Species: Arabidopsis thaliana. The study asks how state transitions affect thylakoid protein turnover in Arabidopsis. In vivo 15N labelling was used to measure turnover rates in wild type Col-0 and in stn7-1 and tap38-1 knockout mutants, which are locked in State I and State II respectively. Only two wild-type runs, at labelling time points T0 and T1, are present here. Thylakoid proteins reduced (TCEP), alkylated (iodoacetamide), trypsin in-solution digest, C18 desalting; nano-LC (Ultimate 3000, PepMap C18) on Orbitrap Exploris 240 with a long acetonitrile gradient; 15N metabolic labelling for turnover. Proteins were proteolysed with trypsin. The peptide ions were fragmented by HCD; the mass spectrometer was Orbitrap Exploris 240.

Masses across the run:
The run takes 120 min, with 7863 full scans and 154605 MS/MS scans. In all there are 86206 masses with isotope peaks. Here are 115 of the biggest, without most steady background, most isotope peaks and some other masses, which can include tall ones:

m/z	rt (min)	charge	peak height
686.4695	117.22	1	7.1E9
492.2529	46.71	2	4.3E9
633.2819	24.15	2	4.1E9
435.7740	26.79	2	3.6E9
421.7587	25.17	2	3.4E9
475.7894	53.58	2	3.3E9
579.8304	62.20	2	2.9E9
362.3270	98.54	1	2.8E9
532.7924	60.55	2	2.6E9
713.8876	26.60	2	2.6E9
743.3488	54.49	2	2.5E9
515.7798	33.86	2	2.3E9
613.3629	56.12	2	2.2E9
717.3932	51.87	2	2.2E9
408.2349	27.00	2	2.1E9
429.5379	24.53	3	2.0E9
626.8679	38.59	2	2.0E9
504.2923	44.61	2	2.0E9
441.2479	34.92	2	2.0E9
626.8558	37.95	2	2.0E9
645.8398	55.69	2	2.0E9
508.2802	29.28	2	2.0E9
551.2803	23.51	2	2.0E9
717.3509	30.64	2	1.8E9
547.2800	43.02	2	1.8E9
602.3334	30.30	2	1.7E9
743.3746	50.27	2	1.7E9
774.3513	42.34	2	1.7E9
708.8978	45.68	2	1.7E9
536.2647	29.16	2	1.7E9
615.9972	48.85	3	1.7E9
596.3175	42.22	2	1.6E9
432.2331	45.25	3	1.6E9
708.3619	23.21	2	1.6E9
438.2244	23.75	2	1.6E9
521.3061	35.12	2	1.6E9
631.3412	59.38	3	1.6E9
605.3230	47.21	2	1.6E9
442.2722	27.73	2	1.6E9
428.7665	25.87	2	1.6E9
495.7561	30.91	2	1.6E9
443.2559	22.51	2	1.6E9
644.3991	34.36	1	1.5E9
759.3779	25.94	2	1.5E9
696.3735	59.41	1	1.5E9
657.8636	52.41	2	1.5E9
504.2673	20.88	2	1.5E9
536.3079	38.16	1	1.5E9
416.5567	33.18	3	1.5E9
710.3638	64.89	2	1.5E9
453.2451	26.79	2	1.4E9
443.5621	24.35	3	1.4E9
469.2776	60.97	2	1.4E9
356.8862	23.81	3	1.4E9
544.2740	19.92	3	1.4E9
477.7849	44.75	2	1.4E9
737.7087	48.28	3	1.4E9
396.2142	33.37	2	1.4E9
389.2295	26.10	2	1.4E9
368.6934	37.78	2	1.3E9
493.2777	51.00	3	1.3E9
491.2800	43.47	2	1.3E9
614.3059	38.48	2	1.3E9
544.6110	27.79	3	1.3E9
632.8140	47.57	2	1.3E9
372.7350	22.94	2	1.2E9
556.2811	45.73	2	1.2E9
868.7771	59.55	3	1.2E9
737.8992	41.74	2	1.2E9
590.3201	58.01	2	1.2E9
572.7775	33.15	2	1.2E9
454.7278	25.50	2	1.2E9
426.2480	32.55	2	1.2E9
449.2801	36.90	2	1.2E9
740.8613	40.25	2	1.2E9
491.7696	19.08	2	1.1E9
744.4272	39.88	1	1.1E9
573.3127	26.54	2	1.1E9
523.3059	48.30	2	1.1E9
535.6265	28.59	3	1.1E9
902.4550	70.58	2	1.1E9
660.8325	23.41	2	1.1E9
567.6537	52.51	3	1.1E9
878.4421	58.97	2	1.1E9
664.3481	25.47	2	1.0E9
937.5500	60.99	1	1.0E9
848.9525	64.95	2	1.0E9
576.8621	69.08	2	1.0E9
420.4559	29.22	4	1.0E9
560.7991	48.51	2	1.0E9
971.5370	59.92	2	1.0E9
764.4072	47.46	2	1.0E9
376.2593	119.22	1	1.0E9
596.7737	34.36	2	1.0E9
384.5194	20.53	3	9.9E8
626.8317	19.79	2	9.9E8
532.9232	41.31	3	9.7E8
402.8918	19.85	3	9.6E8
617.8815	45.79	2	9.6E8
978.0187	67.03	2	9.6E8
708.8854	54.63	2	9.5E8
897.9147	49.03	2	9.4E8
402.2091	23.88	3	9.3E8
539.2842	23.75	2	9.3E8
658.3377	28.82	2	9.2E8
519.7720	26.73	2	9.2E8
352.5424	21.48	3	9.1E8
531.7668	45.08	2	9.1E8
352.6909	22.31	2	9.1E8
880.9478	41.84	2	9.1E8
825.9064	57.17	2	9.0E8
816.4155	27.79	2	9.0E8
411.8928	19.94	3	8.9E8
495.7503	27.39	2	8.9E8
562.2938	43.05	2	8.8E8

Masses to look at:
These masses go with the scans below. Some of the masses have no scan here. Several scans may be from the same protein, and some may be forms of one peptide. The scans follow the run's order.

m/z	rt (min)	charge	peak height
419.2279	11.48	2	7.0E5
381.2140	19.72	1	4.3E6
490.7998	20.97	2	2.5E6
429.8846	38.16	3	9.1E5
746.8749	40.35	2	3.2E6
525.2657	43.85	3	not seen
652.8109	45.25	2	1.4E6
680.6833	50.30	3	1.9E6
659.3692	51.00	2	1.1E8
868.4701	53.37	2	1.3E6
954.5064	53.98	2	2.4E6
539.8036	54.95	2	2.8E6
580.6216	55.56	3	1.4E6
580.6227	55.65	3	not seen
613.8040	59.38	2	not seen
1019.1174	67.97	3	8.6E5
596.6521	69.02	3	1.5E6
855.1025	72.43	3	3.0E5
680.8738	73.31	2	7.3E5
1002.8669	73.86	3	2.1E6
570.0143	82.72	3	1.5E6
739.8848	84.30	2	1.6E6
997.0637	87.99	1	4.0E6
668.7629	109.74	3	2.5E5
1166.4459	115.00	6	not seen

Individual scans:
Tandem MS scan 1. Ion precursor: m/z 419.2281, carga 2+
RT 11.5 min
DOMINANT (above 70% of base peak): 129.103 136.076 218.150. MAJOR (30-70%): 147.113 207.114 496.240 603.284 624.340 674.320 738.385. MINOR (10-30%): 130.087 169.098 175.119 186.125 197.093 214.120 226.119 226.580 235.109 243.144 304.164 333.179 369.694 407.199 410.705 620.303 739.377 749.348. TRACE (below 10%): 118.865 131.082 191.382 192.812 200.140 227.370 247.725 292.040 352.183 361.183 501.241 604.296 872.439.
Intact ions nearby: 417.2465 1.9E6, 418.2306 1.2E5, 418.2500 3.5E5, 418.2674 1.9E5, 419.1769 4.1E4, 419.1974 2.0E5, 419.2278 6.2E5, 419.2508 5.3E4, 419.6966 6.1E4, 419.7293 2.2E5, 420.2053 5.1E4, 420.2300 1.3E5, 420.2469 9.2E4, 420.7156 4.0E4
What each peak is:
147.113 y1
218.150 y2
333.179 y3
496.240 y4
624.340 y5
738.385 y6
369.694 y6²⁺
214.120 b2
620.303 b5
129.103 y1-H2O
130.087 y1-NH3
200.140 y2-H2O
304.164 y5-NH3²⁺
361.183 y6-NH3²⁺
197.093 b2-NH3
603.284 b5-NH3
674.320 b6-NH3
186.125 a2
243.144 int(NK)
136.076 imm Y
Best hit: VNKYDAK
Match confidence: secure
Protein: Transmembrane protein, putative (DUF1118) (RIQ2, Q94F10)

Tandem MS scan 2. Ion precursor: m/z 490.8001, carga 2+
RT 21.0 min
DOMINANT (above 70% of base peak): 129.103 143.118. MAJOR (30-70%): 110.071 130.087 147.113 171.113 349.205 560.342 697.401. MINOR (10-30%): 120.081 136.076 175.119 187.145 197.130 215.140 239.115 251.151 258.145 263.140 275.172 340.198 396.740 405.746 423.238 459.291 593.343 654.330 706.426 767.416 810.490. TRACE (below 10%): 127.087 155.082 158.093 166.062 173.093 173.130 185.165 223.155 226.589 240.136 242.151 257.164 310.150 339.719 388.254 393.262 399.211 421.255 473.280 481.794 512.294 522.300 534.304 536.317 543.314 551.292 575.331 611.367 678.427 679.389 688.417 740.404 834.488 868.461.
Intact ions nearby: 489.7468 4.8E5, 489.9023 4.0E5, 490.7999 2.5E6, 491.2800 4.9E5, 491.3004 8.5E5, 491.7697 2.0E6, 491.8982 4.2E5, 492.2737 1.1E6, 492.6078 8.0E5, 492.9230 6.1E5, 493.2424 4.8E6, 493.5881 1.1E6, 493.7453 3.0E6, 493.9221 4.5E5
What each peak is:
147.113 y1
275.172 y2
388.254 y3
459.291 y4
560.342 y5
697.401 y6
349.205 y6²⁺
810.490 y7
405.746 y7²⁺
171.113 b2
421.255 b4
522.300 b5
593.343 b6
706.426 b7
834.488 b8
129.103 y1-H2O
130.087 y1-NH3
257.164 y2-H2O
258.145 y2-NH3
543.314 y5-NH3
679.389 y6-H2O
340.198 y6-H2O²⁺
396.740 y7-H2O²⁺
575.331 b6-H2O
688.417 b7-H2O
143.118 a2
393.262 a4
678.427 a7
481.794 precursor-H2O²⁺
155.082 int(TA-H2O)
173.093 int(TA)
223.155 int(LH-CO)
239.115 int(HT)
242.151 int(LQ)
251.151 int(LH)
310.150 int(HTA)
423.238 int(LHTA)
110.071 imm H
Best hit: GILHTALQK
Match confidence: secure
Protein: Alpha-amylase 3, chloroplastic (AMY3, Q94A41)
Probable second peptide in the scan: ELEVIHSR [z=2] - y1 175.119, y3 399.211, y4 512.294, y5 611.367, y6 740.404

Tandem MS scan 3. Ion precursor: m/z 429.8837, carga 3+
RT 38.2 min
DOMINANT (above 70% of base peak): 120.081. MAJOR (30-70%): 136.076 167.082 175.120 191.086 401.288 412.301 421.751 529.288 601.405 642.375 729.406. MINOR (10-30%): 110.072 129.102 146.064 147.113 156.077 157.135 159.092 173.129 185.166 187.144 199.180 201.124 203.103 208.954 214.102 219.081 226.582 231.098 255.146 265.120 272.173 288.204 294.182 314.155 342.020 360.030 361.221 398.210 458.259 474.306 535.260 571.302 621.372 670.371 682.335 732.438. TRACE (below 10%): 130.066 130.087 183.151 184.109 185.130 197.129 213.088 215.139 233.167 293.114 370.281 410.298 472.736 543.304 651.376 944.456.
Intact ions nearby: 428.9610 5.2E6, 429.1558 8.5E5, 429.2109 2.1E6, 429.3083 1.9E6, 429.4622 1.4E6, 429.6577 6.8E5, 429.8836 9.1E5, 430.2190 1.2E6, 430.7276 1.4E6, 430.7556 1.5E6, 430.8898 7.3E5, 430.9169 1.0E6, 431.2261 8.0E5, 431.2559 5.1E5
What each peak is:
156.077 y1
398.210 y3
535.260 y4
682.335 y5
944.456 y7
472.736 y7²⁺
215.139 b2
197.129 b2-H2O
187.144 a2
110.072 imm H
120.081 imm F
136.076 imm Y
Best hit: LTEYVFHLEH
Match confidence: secure
Protein: COP9 signalosome complex subunit 8 (CSN8, P43255)

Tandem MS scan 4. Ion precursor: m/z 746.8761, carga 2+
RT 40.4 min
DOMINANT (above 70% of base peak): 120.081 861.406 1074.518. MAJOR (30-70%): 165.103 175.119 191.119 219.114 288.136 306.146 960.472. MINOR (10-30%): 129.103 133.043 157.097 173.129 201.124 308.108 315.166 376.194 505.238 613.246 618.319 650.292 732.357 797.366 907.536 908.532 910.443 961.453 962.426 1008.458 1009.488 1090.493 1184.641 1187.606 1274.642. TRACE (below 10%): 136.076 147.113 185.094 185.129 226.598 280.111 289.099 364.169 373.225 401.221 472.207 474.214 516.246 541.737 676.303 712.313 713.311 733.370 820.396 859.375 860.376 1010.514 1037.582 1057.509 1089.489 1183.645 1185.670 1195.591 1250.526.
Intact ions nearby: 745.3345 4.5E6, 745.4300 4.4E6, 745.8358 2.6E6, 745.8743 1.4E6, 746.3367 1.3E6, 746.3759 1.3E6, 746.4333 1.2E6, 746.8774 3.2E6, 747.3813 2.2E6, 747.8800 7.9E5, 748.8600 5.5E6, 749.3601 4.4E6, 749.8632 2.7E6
What each peak is:
175.119 y1
376.194 y3
505.238 y4
618.319 y5
732.357 y6
861.406 y7
960.472 y8
1074.518 y9
1187.606 y10
1274.642 y11
219.114 b2
306.146 b3
1057.509 y9-NH3
288.136 b3-H2O
401.221 b4-H2O
516.246 b5-NH3
191.119 a2
173.129 int(SI-CO)
201.124 int(SI)
315.166 int(SIN)
120.081 imm F
Best hit: FASINVENIESNR
Match confidence: secure
Protein: Fructose-bisphosphate aldolase 5, cytosolic (FBA5, O65581)

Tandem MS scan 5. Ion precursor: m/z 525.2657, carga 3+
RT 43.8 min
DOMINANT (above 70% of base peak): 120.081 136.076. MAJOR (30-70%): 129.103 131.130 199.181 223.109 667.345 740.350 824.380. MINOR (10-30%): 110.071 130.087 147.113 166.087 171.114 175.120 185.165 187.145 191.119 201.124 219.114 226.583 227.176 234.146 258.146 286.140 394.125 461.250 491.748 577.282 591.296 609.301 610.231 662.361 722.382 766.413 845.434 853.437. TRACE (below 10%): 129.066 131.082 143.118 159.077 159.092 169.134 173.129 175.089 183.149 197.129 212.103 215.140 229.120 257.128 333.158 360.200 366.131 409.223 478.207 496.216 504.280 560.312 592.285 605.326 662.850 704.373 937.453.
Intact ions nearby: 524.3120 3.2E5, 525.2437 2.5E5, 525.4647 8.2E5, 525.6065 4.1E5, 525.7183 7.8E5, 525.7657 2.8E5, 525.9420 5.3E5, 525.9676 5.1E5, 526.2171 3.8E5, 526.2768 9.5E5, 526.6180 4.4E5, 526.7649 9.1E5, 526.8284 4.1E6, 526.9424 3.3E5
What each peak is:
175.120 y1
409.223 y3
845.434 y7
491.748 y8²⁺
366.131 b3
223.109 a2
110.071 imm H
120.081 imm F
136.076 imm Y
Best hit: SYDLLHADHLFSR
Match confidence: probable
Protein: Probable methyltransferase PMT28 (At1g19430, Q9LN50)
Probable second peptide in the scan: EQHTLIIYDDLSK [z=3] - y1 147.113, y2 234.146, b4 496.216, b5 609.301, y6 740.350, y7 853.437

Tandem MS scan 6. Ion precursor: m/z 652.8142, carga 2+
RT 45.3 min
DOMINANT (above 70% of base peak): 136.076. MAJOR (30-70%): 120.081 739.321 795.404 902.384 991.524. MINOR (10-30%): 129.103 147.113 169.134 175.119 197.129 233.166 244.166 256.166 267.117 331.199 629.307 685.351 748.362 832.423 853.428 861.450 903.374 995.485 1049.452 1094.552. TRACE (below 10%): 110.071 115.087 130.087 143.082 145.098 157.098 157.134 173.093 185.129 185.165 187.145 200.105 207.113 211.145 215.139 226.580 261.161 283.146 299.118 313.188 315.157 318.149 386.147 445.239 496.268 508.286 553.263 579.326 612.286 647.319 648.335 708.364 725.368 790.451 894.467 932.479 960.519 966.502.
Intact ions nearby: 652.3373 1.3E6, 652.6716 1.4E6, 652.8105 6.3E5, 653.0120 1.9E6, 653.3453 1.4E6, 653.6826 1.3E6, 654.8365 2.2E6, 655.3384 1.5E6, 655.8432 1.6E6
What each peak is:
175.119 y1
739.321 y6
902.384 y7
1049.452 y8
143.082 b2
256.166 b3
115.087 a2
120.081 imm F
136.076 imm Y
Best hit: AALFYGEAC(cam)FR
Match confidence: secure
Protein: Vacuolar-sorting protein BRO1 (BRO1, F4HXZ1)

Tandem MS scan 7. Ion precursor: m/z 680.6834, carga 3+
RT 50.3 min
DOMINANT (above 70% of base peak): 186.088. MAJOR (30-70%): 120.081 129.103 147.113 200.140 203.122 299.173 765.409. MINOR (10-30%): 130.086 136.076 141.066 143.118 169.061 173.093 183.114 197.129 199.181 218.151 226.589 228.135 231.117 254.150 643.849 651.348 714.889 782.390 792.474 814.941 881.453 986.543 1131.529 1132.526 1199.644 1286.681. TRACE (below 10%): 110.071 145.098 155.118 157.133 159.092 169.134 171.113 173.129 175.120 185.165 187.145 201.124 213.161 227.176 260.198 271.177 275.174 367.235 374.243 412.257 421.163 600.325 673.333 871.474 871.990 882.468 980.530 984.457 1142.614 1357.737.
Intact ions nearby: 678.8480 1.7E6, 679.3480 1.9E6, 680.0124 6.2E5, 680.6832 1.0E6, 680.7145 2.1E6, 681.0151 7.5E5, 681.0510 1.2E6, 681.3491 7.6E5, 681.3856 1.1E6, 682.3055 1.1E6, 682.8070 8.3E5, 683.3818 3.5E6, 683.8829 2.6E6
What each peak is:
147.113 y1
275.174 y2
374.243 y3
651.348 y5
782.390 y6
881.453 y7
980.530 y8
231.117 b2
673.333 b7
129.103 y1-H2O
130.086 y1-NH3
203.122 a2
228.135 int(GAV)
299.173 int(QVA)
136.076 imm Y
Best hit: MVASGQVASTGAVVMNYVQK
Match confidence: probable
Protein: Mitochondrial import receptor subunit TOM40-1 (TOM40-1, Q9LHE5)

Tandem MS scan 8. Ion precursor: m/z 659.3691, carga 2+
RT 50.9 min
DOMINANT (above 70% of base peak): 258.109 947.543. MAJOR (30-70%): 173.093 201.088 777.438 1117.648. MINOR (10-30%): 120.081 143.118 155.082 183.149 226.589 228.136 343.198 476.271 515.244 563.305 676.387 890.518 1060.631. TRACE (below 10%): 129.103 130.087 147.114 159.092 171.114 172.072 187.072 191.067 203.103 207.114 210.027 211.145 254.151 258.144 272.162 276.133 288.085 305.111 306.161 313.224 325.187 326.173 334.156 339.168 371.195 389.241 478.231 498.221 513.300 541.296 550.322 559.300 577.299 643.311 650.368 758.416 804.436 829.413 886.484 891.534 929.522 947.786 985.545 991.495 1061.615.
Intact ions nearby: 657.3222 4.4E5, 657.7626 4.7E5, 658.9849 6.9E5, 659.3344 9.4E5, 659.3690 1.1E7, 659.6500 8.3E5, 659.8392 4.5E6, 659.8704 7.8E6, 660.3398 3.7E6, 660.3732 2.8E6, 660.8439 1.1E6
What each peak is:
147.114 y1
389.241 y3
476.271 y4
563.305 y5
676.387 y6
777.438 y7
890.518 y8
947.543 y9
1060.631 y10
1117.648 y11
201.088 b2
258.109 b3
371.195 b4
541.296 b6
129.103 y1-H2O
130.087 y1-NH3
258.144 y2-H2O
929.522 y9-H2O
550.322 y11-H2O²⁺
173.093 a2
343.198 a4
650.368 precursor-H2O²⁺
143.118 int(GL-CO)
171.114 int(GL)
187.072 int(EG)
228.136 int(GLG)
254.151 int(GLT-H2O)
272.162 int(GLT)
Best hit: AEGLGLTLSSLEK
Match confidence: secure
Protein: Transmembrane protein, putative (DUF1118) (RIQ2, Q94F10)

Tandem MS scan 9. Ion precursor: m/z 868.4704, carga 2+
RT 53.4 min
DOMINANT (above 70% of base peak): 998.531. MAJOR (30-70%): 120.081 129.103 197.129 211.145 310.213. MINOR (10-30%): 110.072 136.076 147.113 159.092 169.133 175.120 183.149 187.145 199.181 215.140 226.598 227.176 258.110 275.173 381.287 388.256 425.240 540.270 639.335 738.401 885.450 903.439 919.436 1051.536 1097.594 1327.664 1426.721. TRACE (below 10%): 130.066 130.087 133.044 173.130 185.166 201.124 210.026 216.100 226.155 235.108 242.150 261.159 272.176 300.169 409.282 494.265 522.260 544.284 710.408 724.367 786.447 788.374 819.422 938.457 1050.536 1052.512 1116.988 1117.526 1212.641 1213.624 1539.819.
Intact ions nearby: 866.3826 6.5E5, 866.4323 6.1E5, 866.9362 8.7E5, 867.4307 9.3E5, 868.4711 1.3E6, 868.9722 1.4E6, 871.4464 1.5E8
What each peak is:
147.113 y1
275.173 y3
388.256 y4
786.447 y8
998.531 y10
1097.594 y11
1212.641 y12
1327.664 y13
1426.721 y14
1539.819 y15
197.129 b2
310.213 b3
409.282 b4
639.335 b6
738.401 b7
129.103 y1-H2O
130.087 y1-NH3
201.124 y2-NH3
169.133 a2
381.287 a4
710.408 a7
183.149 int(PL-CO)
199.181 int(LI-CO)
211.145 int(PL)
227.176 int(LI)
242.150 int(IGA)
425.240 int(PLVD)
540.270 int(PLVDD)
Best hit: VPLVDDVPDNGNLIGAK
Match confidence: secure
Protein: Alpha-amylase 3, chloroplastic (AMY3, Q94A41)

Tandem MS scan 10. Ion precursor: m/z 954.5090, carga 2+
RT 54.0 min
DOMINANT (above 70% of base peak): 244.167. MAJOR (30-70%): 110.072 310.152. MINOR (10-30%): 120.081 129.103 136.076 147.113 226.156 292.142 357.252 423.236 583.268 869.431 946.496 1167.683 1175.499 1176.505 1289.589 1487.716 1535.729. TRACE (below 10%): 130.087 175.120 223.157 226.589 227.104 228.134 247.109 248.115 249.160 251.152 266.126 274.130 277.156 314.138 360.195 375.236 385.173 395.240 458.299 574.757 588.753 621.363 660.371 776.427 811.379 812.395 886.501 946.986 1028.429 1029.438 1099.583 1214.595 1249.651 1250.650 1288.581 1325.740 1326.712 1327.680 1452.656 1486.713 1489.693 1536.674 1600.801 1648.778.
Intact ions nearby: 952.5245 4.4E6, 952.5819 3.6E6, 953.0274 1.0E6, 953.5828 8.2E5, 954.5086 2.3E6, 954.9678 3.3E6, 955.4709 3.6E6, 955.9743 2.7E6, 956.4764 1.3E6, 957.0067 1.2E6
What each peak is: no assignments
Best hit: no reliable match

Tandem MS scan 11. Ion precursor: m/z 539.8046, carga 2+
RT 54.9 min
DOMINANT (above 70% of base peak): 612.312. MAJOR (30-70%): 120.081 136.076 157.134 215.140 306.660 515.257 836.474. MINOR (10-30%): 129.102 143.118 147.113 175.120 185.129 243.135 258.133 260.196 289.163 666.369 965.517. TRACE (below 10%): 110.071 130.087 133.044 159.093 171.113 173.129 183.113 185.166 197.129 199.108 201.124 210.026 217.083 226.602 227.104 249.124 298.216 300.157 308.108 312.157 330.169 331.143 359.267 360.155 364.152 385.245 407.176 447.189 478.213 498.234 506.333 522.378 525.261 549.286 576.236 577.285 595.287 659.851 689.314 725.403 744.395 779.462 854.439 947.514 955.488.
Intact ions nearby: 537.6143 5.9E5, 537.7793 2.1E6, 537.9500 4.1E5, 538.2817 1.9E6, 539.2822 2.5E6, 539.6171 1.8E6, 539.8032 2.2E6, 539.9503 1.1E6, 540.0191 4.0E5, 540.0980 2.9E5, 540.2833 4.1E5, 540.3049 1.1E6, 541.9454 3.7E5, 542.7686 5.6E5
What each peak is:
147.113 y1
260.196 y2
359.267 y3
506.333 y4
666.369 y5
836.474 y7
965.517 y8
243.135 b2
300.157 b3
129.102 y1-H2O
130.087 y1-NH3
947.514 y8-H2O
215.140 a2
331.143 int(GLC(cam))
407.176 int(C(cam)FV)
478.213 int(GLC(cam)F)
120.081 imm F
133.044 imm C(cam)
Best hit: LEGLC(cam)FVLK
Match confidence: secure
Protein: Alpha-amylase 3, chloroplastic (AMY3, Q94A41)

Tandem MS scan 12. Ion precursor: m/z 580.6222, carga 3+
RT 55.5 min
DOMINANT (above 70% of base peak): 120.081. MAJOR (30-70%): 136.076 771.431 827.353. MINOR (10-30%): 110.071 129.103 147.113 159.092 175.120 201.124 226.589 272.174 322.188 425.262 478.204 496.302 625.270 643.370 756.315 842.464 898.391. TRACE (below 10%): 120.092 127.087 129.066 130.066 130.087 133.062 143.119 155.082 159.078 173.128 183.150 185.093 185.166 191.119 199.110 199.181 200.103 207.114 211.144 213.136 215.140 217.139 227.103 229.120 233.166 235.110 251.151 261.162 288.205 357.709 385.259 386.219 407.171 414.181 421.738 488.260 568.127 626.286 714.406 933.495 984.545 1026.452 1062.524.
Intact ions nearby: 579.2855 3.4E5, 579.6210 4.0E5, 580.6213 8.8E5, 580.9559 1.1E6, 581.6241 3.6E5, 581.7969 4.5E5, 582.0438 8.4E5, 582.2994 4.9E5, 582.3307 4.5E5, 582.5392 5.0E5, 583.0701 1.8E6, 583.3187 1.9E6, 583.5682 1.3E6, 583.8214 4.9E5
What each peak is:
175.120 y1
288.205 y2
425.262 y3
213.136 y3²⁺
496.302 y4
643.370 y5
322.188 y5²⁺
714.406 y6
357.709 y6²⁺
771.431 y7
386.219 y7²⁺
842.464 y8
421.738 y8²⁺
984.545 y10
407.171 b4
478.204 b5
625.270 b6
756.315 b7
827.353 b8
414.181 b8²⁺
898.391 b9
1026.452 b11
155.082 a2
129.066 int(AG)
159.078 int(AS)
200.103 int(AAG)
251.151 int(HL)
110.071 imm H
120.081 imm F
Best hit: (pyro)-QASHAFMAAAGAFAHLR
Match confidence: secure
Protein: Vacuolar-sorting protein BRO1 (BRO1, F4HXZ1)

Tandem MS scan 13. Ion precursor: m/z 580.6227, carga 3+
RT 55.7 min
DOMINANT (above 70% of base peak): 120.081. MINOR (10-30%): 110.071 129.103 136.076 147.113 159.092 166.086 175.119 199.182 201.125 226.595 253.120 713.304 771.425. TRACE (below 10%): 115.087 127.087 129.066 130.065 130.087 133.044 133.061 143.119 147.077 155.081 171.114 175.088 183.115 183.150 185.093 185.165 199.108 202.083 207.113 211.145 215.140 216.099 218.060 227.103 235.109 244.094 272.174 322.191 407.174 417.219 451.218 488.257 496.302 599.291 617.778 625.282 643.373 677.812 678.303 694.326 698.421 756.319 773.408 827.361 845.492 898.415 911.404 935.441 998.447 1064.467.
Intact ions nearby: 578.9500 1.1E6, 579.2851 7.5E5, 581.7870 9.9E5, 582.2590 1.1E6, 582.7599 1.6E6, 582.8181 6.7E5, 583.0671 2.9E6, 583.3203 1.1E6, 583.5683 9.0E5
The same precursor as scan 12 and at about the same time. Shared peaks include that scan's b6, b7, b8, y1, y4, y5, y5²⁺ and y7.
What each peak is:
175.119 y1
496.302 y4
643.373 y5
322.191 y5²⁺
771.425 y7
407.174 b4
625.282 b6
756.319 b7
827.361 b8
155.081 a2
110.071 imm H
120.081 imm F
Best hit: (pyro)-QASHAFMAAAGAFAHLR
Match confidence: secure
Protein: Vacuolar-sorting protein BRO1 (BRO1, F4HXZ1)

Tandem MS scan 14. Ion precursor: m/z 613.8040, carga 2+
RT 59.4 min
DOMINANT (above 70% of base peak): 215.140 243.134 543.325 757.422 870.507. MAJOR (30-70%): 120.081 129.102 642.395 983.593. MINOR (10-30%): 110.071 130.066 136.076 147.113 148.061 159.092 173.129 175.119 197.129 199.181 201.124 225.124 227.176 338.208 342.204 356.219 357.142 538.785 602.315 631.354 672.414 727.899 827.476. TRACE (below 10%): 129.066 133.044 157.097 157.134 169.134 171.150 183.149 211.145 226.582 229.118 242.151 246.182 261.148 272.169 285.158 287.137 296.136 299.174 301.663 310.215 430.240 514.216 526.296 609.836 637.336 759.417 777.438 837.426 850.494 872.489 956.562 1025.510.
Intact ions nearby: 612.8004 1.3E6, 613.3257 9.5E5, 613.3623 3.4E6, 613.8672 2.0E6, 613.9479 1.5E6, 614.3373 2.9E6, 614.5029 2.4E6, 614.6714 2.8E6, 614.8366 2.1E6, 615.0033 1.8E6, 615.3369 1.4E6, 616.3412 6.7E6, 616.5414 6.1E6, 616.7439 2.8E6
What each peak is: no assignments
Best hit: no peptide assigned

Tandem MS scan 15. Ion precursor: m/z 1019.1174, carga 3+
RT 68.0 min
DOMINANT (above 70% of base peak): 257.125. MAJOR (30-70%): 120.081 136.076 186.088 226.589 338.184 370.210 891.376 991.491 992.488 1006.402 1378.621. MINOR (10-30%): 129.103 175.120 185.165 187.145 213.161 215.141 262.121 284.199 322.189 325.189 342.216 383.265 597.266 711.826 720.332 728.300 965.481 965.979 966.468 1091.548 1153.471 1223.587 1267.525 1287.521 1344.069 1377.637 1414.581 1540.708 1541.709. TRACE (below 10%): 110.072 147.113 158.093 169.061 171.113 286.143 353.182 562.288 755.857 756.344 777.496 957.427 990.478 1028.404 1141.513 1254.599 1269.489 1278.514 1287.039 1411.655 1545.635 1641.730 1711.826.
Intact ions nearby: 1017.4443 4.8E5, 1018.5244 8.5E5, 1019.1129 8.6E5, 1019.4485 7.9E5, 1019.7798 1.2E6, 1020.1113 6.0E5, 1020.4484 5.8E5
What each peak is:
175.120 y1
338.184 y2
597.266 y5
728.300 y6
891.376 y7
1006.402 y8
1153.471 y9
1267.525 y10
1414.581 y11
1545.635 y12
1287.039 y21²⁺
186.088 b2
257.125 b3
370.210 b4
720.332 b13²⁺
755.857 b14²⁺
1641.730 b15
1278.514 y21-NH3²⁺
169.061 b2-NH3
353.182 b4-NH3
711.826 b13-NH3²⁺
158.093 a2
342.216 a4
187.145 int(IT-CO)
215.141 int(IT)
262.121 int(FN)
110.072 imm H
120.081 imm F
136.076 imm Y
Best hit: ANALITNEEHMSQAMFNFDYMGSDYR
Match confidence: secure
Protein: Mitochondrial import receptor subunit TOM40-1 (TOM40-1, Q9LHE5)

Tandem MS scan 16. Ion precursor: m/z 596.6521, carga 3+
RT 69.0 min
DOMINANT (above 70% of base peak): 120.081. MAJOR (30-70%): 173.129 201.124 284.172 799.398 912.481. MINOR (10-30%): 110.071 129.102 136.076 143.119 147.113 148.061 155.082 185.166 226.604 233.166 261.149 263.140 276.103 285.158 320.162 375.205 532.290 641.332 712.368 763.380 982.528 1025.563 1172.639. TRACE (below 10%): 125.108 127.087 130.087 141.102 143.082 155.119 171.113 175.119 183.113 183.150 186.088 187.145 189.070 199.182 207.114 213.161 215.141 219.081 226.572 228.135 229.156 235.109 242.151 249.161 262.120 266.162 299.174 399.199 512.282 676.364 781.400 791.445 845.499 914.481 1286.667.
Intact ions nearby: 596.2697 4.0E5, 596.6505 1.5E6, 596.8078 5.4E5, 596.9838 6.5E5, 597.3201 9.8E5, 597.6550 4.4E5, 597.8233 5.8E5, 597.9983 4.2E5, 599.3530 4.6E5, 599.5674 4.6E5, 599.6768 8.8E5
What each peak is:
147.113 y1
284.172 y2
399.199 y3
512.282 y4
641.332 y5
712.368 y6
799.398 y7
912.481 y8
1025.563 y9
1172.639 y10
1286.667 y11
201.124 b2
763.380 b7
129.102 y1-H2O
130.087 y1-NH3
266.162 y2-H2O
183.113 b2-H2O
173.129 a2
143.119 int(GL-CO)
171.113 int(GL)
189.070 int(MG)
219.081 int(SM)
228.135 int(LN)
262.120 int(NF)
276.103 int(SMG)
285.158 int(GLN)
375.205 int(LNF)
110.071 imm H
120.081 imm F
Best hit: LSMGLNFLLSAELDHK
Match confidence: secure
Protein: Mitochondrial import receptor subunit TOM40-1 (TOM40-1, Q9LHE5)

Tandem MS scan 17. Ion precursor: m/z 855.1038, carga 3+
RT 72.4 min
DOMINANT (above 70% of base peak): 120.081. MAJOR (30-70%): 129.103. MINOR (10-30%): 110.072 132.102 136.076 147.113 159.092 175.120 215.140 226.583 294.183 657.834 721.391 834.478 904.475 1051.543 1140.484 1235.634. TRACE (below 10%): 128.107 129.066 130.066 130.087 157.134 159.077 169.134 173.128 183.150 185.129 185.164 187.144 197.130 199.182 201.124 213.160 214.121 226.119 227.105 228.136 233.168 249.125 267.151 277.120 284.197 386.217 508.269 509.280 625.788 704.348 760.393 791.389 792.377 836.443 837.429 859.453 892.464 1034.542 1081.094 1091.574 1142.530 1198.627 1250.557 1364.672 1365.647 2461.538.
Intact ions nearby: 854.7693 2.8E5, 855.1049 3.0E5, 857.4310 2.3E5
What each peak is:
147.113 y1
294.183 y2
197.130 y3²⁺
721.391 y6
834.478 y7
1091.574 y9
1235.634 y11
1364.672 y12
791.389 b7
904.475 b8
1051.543 b9
129.103 y1-H2O
130.087 y1-NH3
120.081 b2-H2O²⁺
129.066 int(GA)
214.121 int(NV)
228.136 int(IN)
249.125 int(FE-CO)
277.120 int(FE)
136.076 imm Y
159.092 imm W
Best hit: KQWYGAGLFFEGSEQINVDVFK at M+1
Match confidence: secure
Protein: Transmembrane protein, putative (DUF1118) (RIQ2, Q94F10)

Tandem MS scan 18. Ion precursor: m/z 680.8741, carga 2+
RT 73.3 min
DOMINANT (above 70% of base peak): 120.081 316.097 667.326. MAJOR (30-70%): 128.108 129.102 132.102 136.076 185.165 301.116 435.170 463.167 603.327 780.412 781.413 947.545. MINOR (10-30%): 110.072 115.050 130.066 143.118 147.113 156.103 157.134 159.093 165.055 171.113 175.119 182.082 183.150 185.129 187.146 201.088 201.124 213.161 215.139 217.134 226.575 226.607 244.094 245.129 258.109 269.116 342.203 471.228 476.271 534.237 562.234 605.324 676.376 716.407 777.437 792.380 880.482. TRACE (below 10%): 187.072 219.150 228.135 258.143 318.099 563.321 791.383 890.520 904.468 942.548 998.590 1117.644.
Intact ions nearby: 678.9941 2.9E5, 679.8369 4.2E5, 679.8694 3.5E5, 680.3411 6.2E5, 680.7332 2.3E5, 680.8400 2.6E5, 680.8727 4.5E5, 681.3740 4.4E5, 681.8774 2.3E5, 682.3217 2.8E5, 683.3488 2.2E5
Against scan 8, this peptide measures about 43.01 Da heavier. The peaks in common include scan 8's y1, y4, y6, y7, y8, y9 and y11. Moved by the same mass: scan 8's b2 to 244.094, b3 to 301.116.
What each peak is:
147.113 y1
476.271 y4
676.376 y6
777.437 y7
890.520 y8
947.545 y9
1117.644 y11
115.050 b1
244.094 b2
301.116 b3
471.228 b5
129.102 y1-H2O
258.143 y2-H2O
780.412 b8-H2O
228.135 int(GLG)
Best hit: (carb)-AEGLGLTLSSLEK
Match confidence: probable
Protein: Transmembrane protein, putative (DUF1118) (RIQ2, Q94F10)

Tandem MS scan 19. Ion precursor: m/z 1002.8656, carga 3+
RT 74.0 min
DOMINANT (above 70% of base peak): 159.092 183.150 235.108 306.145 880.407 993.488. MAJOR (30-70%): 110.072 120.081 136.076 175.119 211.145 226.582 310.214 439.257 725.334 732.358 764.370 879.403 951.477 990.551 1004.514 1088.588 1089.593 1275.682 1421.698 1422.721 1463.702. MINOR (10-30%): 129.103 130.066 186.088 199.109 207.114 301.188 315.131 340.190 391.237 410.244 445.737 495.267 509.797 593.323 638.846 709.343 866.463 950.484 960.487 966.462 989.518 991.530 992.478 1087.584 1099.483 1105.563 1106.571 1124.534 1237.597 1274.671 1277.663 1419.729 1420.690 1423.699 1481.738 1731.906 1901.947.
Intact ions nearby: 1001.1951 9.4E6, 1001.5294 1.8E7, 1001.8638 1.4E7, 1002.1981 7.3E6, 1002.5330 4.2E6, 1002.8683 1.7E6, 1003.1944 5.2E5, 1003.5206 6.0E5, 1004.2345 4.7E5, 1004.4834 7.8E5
What each peak is:
175.119 y1
1275.682 y11
960.487 y17²⁺
1087.584 b9
1731.906 b15
866.463 b15²⁺
1004.514 b17²⁺
1901.947 y17-H2O
951.477 y17-H2O²⁺
120.081 imm F
159.092 imm W
Best hit: EFDVVIWVVVSKDSQFEGIQDQILGR
Match confidence: uncertain
Protein: AAA+ ATPase domain-containing protein (C24_LOCUS4140, A0A5S9WNT3), if the peptide is right

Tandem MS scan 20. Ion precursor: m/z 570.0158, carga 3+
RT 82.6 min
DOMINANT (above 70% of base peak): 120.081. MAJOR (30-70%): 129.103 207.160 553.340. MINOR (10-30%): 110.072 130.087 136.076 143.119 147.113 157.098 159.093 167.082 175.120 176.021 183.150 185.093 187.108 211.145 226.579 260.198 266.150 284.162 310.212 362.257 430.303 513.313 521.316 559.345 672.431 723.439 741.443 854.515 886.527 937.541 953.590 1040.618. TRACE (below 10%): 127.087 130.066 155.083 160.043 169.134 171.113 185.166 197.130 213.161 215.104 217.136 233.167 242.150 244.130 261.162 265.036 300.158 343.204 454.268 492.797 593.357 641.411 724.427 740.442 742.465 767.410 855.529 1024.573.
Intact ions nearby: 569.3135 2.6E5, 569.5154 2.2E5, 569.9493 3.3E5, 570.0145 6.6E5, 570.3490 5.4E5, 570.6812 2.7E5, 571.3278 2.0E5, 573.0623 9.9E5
What each peak is:
147.113 y1
260.198 y2
430.303 y4
559.345 y5
672.431 y6
886.527 y8
244.130 b2
454.268 b4
553.340 b5
723.439 b7
937.541 b9
129.103 y1-H2O
130.087 y1-NH3
854.515 precursor²⁺
300.158 int(IEG)
310.212 int(PIV)
Best hit: KDPIVLGVDVIEGILK
Match confidence: secure
Protein: Eukaryotic translation initiation factor 5B (AT9943_LOCUS5686, A0A7G2E3E1)

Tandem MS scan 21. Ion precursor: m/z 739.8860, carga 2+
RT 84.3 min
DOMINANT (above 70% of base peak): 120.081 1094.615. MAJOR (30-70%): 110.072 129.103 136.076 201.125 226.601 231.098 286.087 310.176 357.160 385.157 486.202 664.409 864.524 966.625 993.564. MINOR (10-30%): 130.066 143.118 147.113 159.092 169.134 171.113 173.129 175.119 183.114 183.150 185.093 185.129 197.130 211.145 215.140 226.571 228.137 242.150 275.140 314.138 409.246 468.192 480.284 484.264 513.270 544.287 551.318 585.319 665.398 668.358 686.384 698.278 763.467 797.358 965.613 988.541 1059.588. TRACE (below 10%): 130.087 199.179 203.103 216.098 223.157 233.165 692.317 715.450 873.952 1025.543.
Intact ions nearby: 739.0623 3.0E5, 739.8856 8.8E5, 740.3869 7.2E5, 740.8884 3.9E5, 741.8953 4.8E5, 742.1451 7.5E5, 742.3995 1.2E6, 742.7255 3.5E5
What each peak is:
147.113 y1
310.176 y2
409.246 y3
480.284 y4
551.318 y5
664.409 y6
763.467 y7
864.524 y8
993.564 y9
1094.615 y10
286.087 b3
385.157 b4
486.202 b5
129.103 y1-H2O
130.087 y1-NH3
468.192 b5-H2O
698.278 b7-H2O
797.358 b8-H2O
357.160 a4
242.150 int(AAV)
136.076 imm Y
Best hit: C(pyrocam)AAVTETVLAAVYK
Match confidence: favoured
Protein: Fructose-bisphosphate aldolase 5, cytosolic (FBA5, O65581), if the peptide is right

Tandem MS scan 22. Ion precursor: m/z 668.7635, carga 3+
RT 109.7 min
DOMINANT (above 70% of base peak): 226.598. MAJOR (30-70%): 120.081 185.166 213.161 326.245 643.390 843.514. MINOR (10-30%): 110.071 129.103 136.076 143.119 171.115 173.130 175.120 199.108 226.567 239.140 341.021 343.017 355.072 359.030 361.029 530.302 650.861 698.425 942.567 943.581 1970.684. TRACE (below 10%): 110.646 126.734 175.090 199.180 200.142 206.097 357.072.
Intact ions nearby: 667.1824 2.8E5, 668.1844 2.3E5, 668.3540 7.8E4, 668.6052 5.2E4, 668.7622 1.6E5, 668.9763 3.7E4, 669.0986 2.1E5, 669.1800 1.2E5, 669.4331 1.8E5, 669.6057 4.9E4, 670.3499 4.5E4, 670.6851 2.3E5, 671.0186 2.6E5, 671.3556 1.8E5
What each peak is:
175.120 y1
530.302 y4
643.390 y5
843.514 y7
942.567 y8
213.161 b2
326.245 b3
185.166 a2
Best hit: VILVPTIGGLVVSILNQLR
Match confidence: probable
Protein: Chloride channel protein CLC-e (CLC-E, Q8GX93)

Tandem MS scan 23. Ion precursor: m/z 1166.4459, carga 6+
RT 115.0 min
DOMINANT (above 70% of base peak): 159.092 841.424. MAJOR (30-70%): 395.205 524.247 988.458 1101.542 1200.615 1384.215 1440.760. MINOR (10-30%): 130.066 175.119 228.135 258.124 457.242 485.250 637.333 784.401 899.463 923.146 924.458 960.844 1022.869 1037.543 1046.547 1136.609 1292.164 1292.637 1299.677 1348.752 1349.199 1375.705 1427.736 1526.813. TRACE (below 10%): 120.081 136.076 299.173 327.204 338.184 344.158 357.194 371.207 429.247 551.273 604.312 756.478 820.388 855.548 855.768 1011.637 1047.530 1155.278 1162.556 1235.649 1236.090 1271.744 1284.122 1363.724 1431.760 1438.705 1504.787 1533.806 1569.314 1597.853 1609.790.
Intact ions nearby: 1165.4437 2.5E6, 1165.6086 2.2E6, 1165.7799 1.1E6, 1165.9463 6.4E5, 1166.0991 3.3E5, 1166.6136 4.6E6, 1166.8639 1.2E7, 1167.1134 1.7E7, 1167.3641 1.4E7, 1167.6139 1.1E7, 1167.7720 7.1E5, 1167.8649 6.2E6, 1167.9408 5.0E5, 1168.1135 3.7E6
What each peak is: no assignments
Best hit: unidentified

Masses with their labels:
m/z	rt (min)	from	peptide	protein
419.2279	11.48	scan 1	VNKYDAK	RIQ2
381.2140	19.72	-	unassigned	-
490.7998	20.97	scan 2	GILHTALQK	AMY3
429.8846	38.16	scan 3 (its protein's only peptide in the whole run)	LTEYVFHLEH	CSN8 (rests on one peptide)
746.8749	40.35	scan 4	FASINVENIESNR	FBA5
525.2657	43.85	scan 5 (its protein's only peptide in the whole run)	SYDLLHADHLFSR	At1g19430 (rests on one peptide)
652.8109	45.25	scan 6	AALFYGEAC(cam)FR	BRO1
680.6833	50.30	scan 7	MVASGQVASTGAVVMNYVQK	TOM40-1
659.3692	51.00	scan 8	AEGLGLTLSSLEK	RIQ2
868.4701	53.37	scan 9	VPLVDDVPDNGNLIGAK	AMY3
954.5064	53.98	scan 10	unassigned	-
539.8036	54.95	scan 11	LEGLC(cam)FVLK	AMY3
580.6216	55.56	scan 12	(pyro)-QASHAFMAAAGAFAHLR	BRO1
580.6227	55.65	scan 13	(pyro)-QASHAFMAAAGAFAHLR	BRO1
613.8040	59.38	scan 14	unassigned	-
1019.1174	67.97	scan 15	ANALITNEEHMSQAMFNFDYMGSDYR	TOM40-1
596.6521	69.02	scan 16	LSMGLNFLLSAELDHK	TOM40-1
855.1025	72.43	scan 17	KQWYGAGLFFEGSEQINVDVFK at M+1	RIQ2
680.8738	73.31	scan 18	(carb)-AEGLGLTLSSLEK	RIQ2
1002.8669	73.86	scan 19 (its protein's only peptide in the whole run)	EFDVVIWVVVSKDSQFEGIQDQILGR (uncertain)	AAA+ ATPase domain-containing protein (A0A5S9WNT3), if the peptide is right (rests on one peptide)
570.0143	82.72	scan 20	KDPIVLGVDVIEGILK	Eukaryotic translation initiation factor 5B (A0A7G2E3E1)
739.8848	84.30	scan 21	C(pyrocam)AAVTETVLAAVYK (uncertain)	FBA5, if the peptide is right
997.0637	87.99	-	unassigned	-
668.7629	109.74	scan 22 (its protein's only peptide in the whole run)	VILVPTIGGLVVSILNQLR	CLC-E (rests on one peptide)
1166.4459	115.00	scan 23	unassigned	-

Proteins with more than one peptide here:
- Scans 1, 8, 17 and 18: 3 peptides of Transmembrane protein, putative (DUF1118) (RIQ2, Q94F10). These scans cover residues 52-58, 61-82 and 102-114 of its 198 residues.
- Scans 2, 9 and 11: 3 peptides of Alpha-amylase 3, chloroplastic (AMY3, Q94A41). These scans cover residues 211-227, 359-367 and 734-742 of its 887 residues.
- Scans 6, 12 and 13: 2 peptides of Vacuolar-sorting protein BRO1 (BRO1, F4HXZ1). These scans cover residues 149-165 and 255-265 of its 846 residues.
- Scans 7, 15 and 16: 3 peptides of Mitochondrial import receptor subunit TOM40-1 (TOM40-1, Q9LHE5). These scans cover residues 133-158, 209-228 and 281-296 of its 309 residues.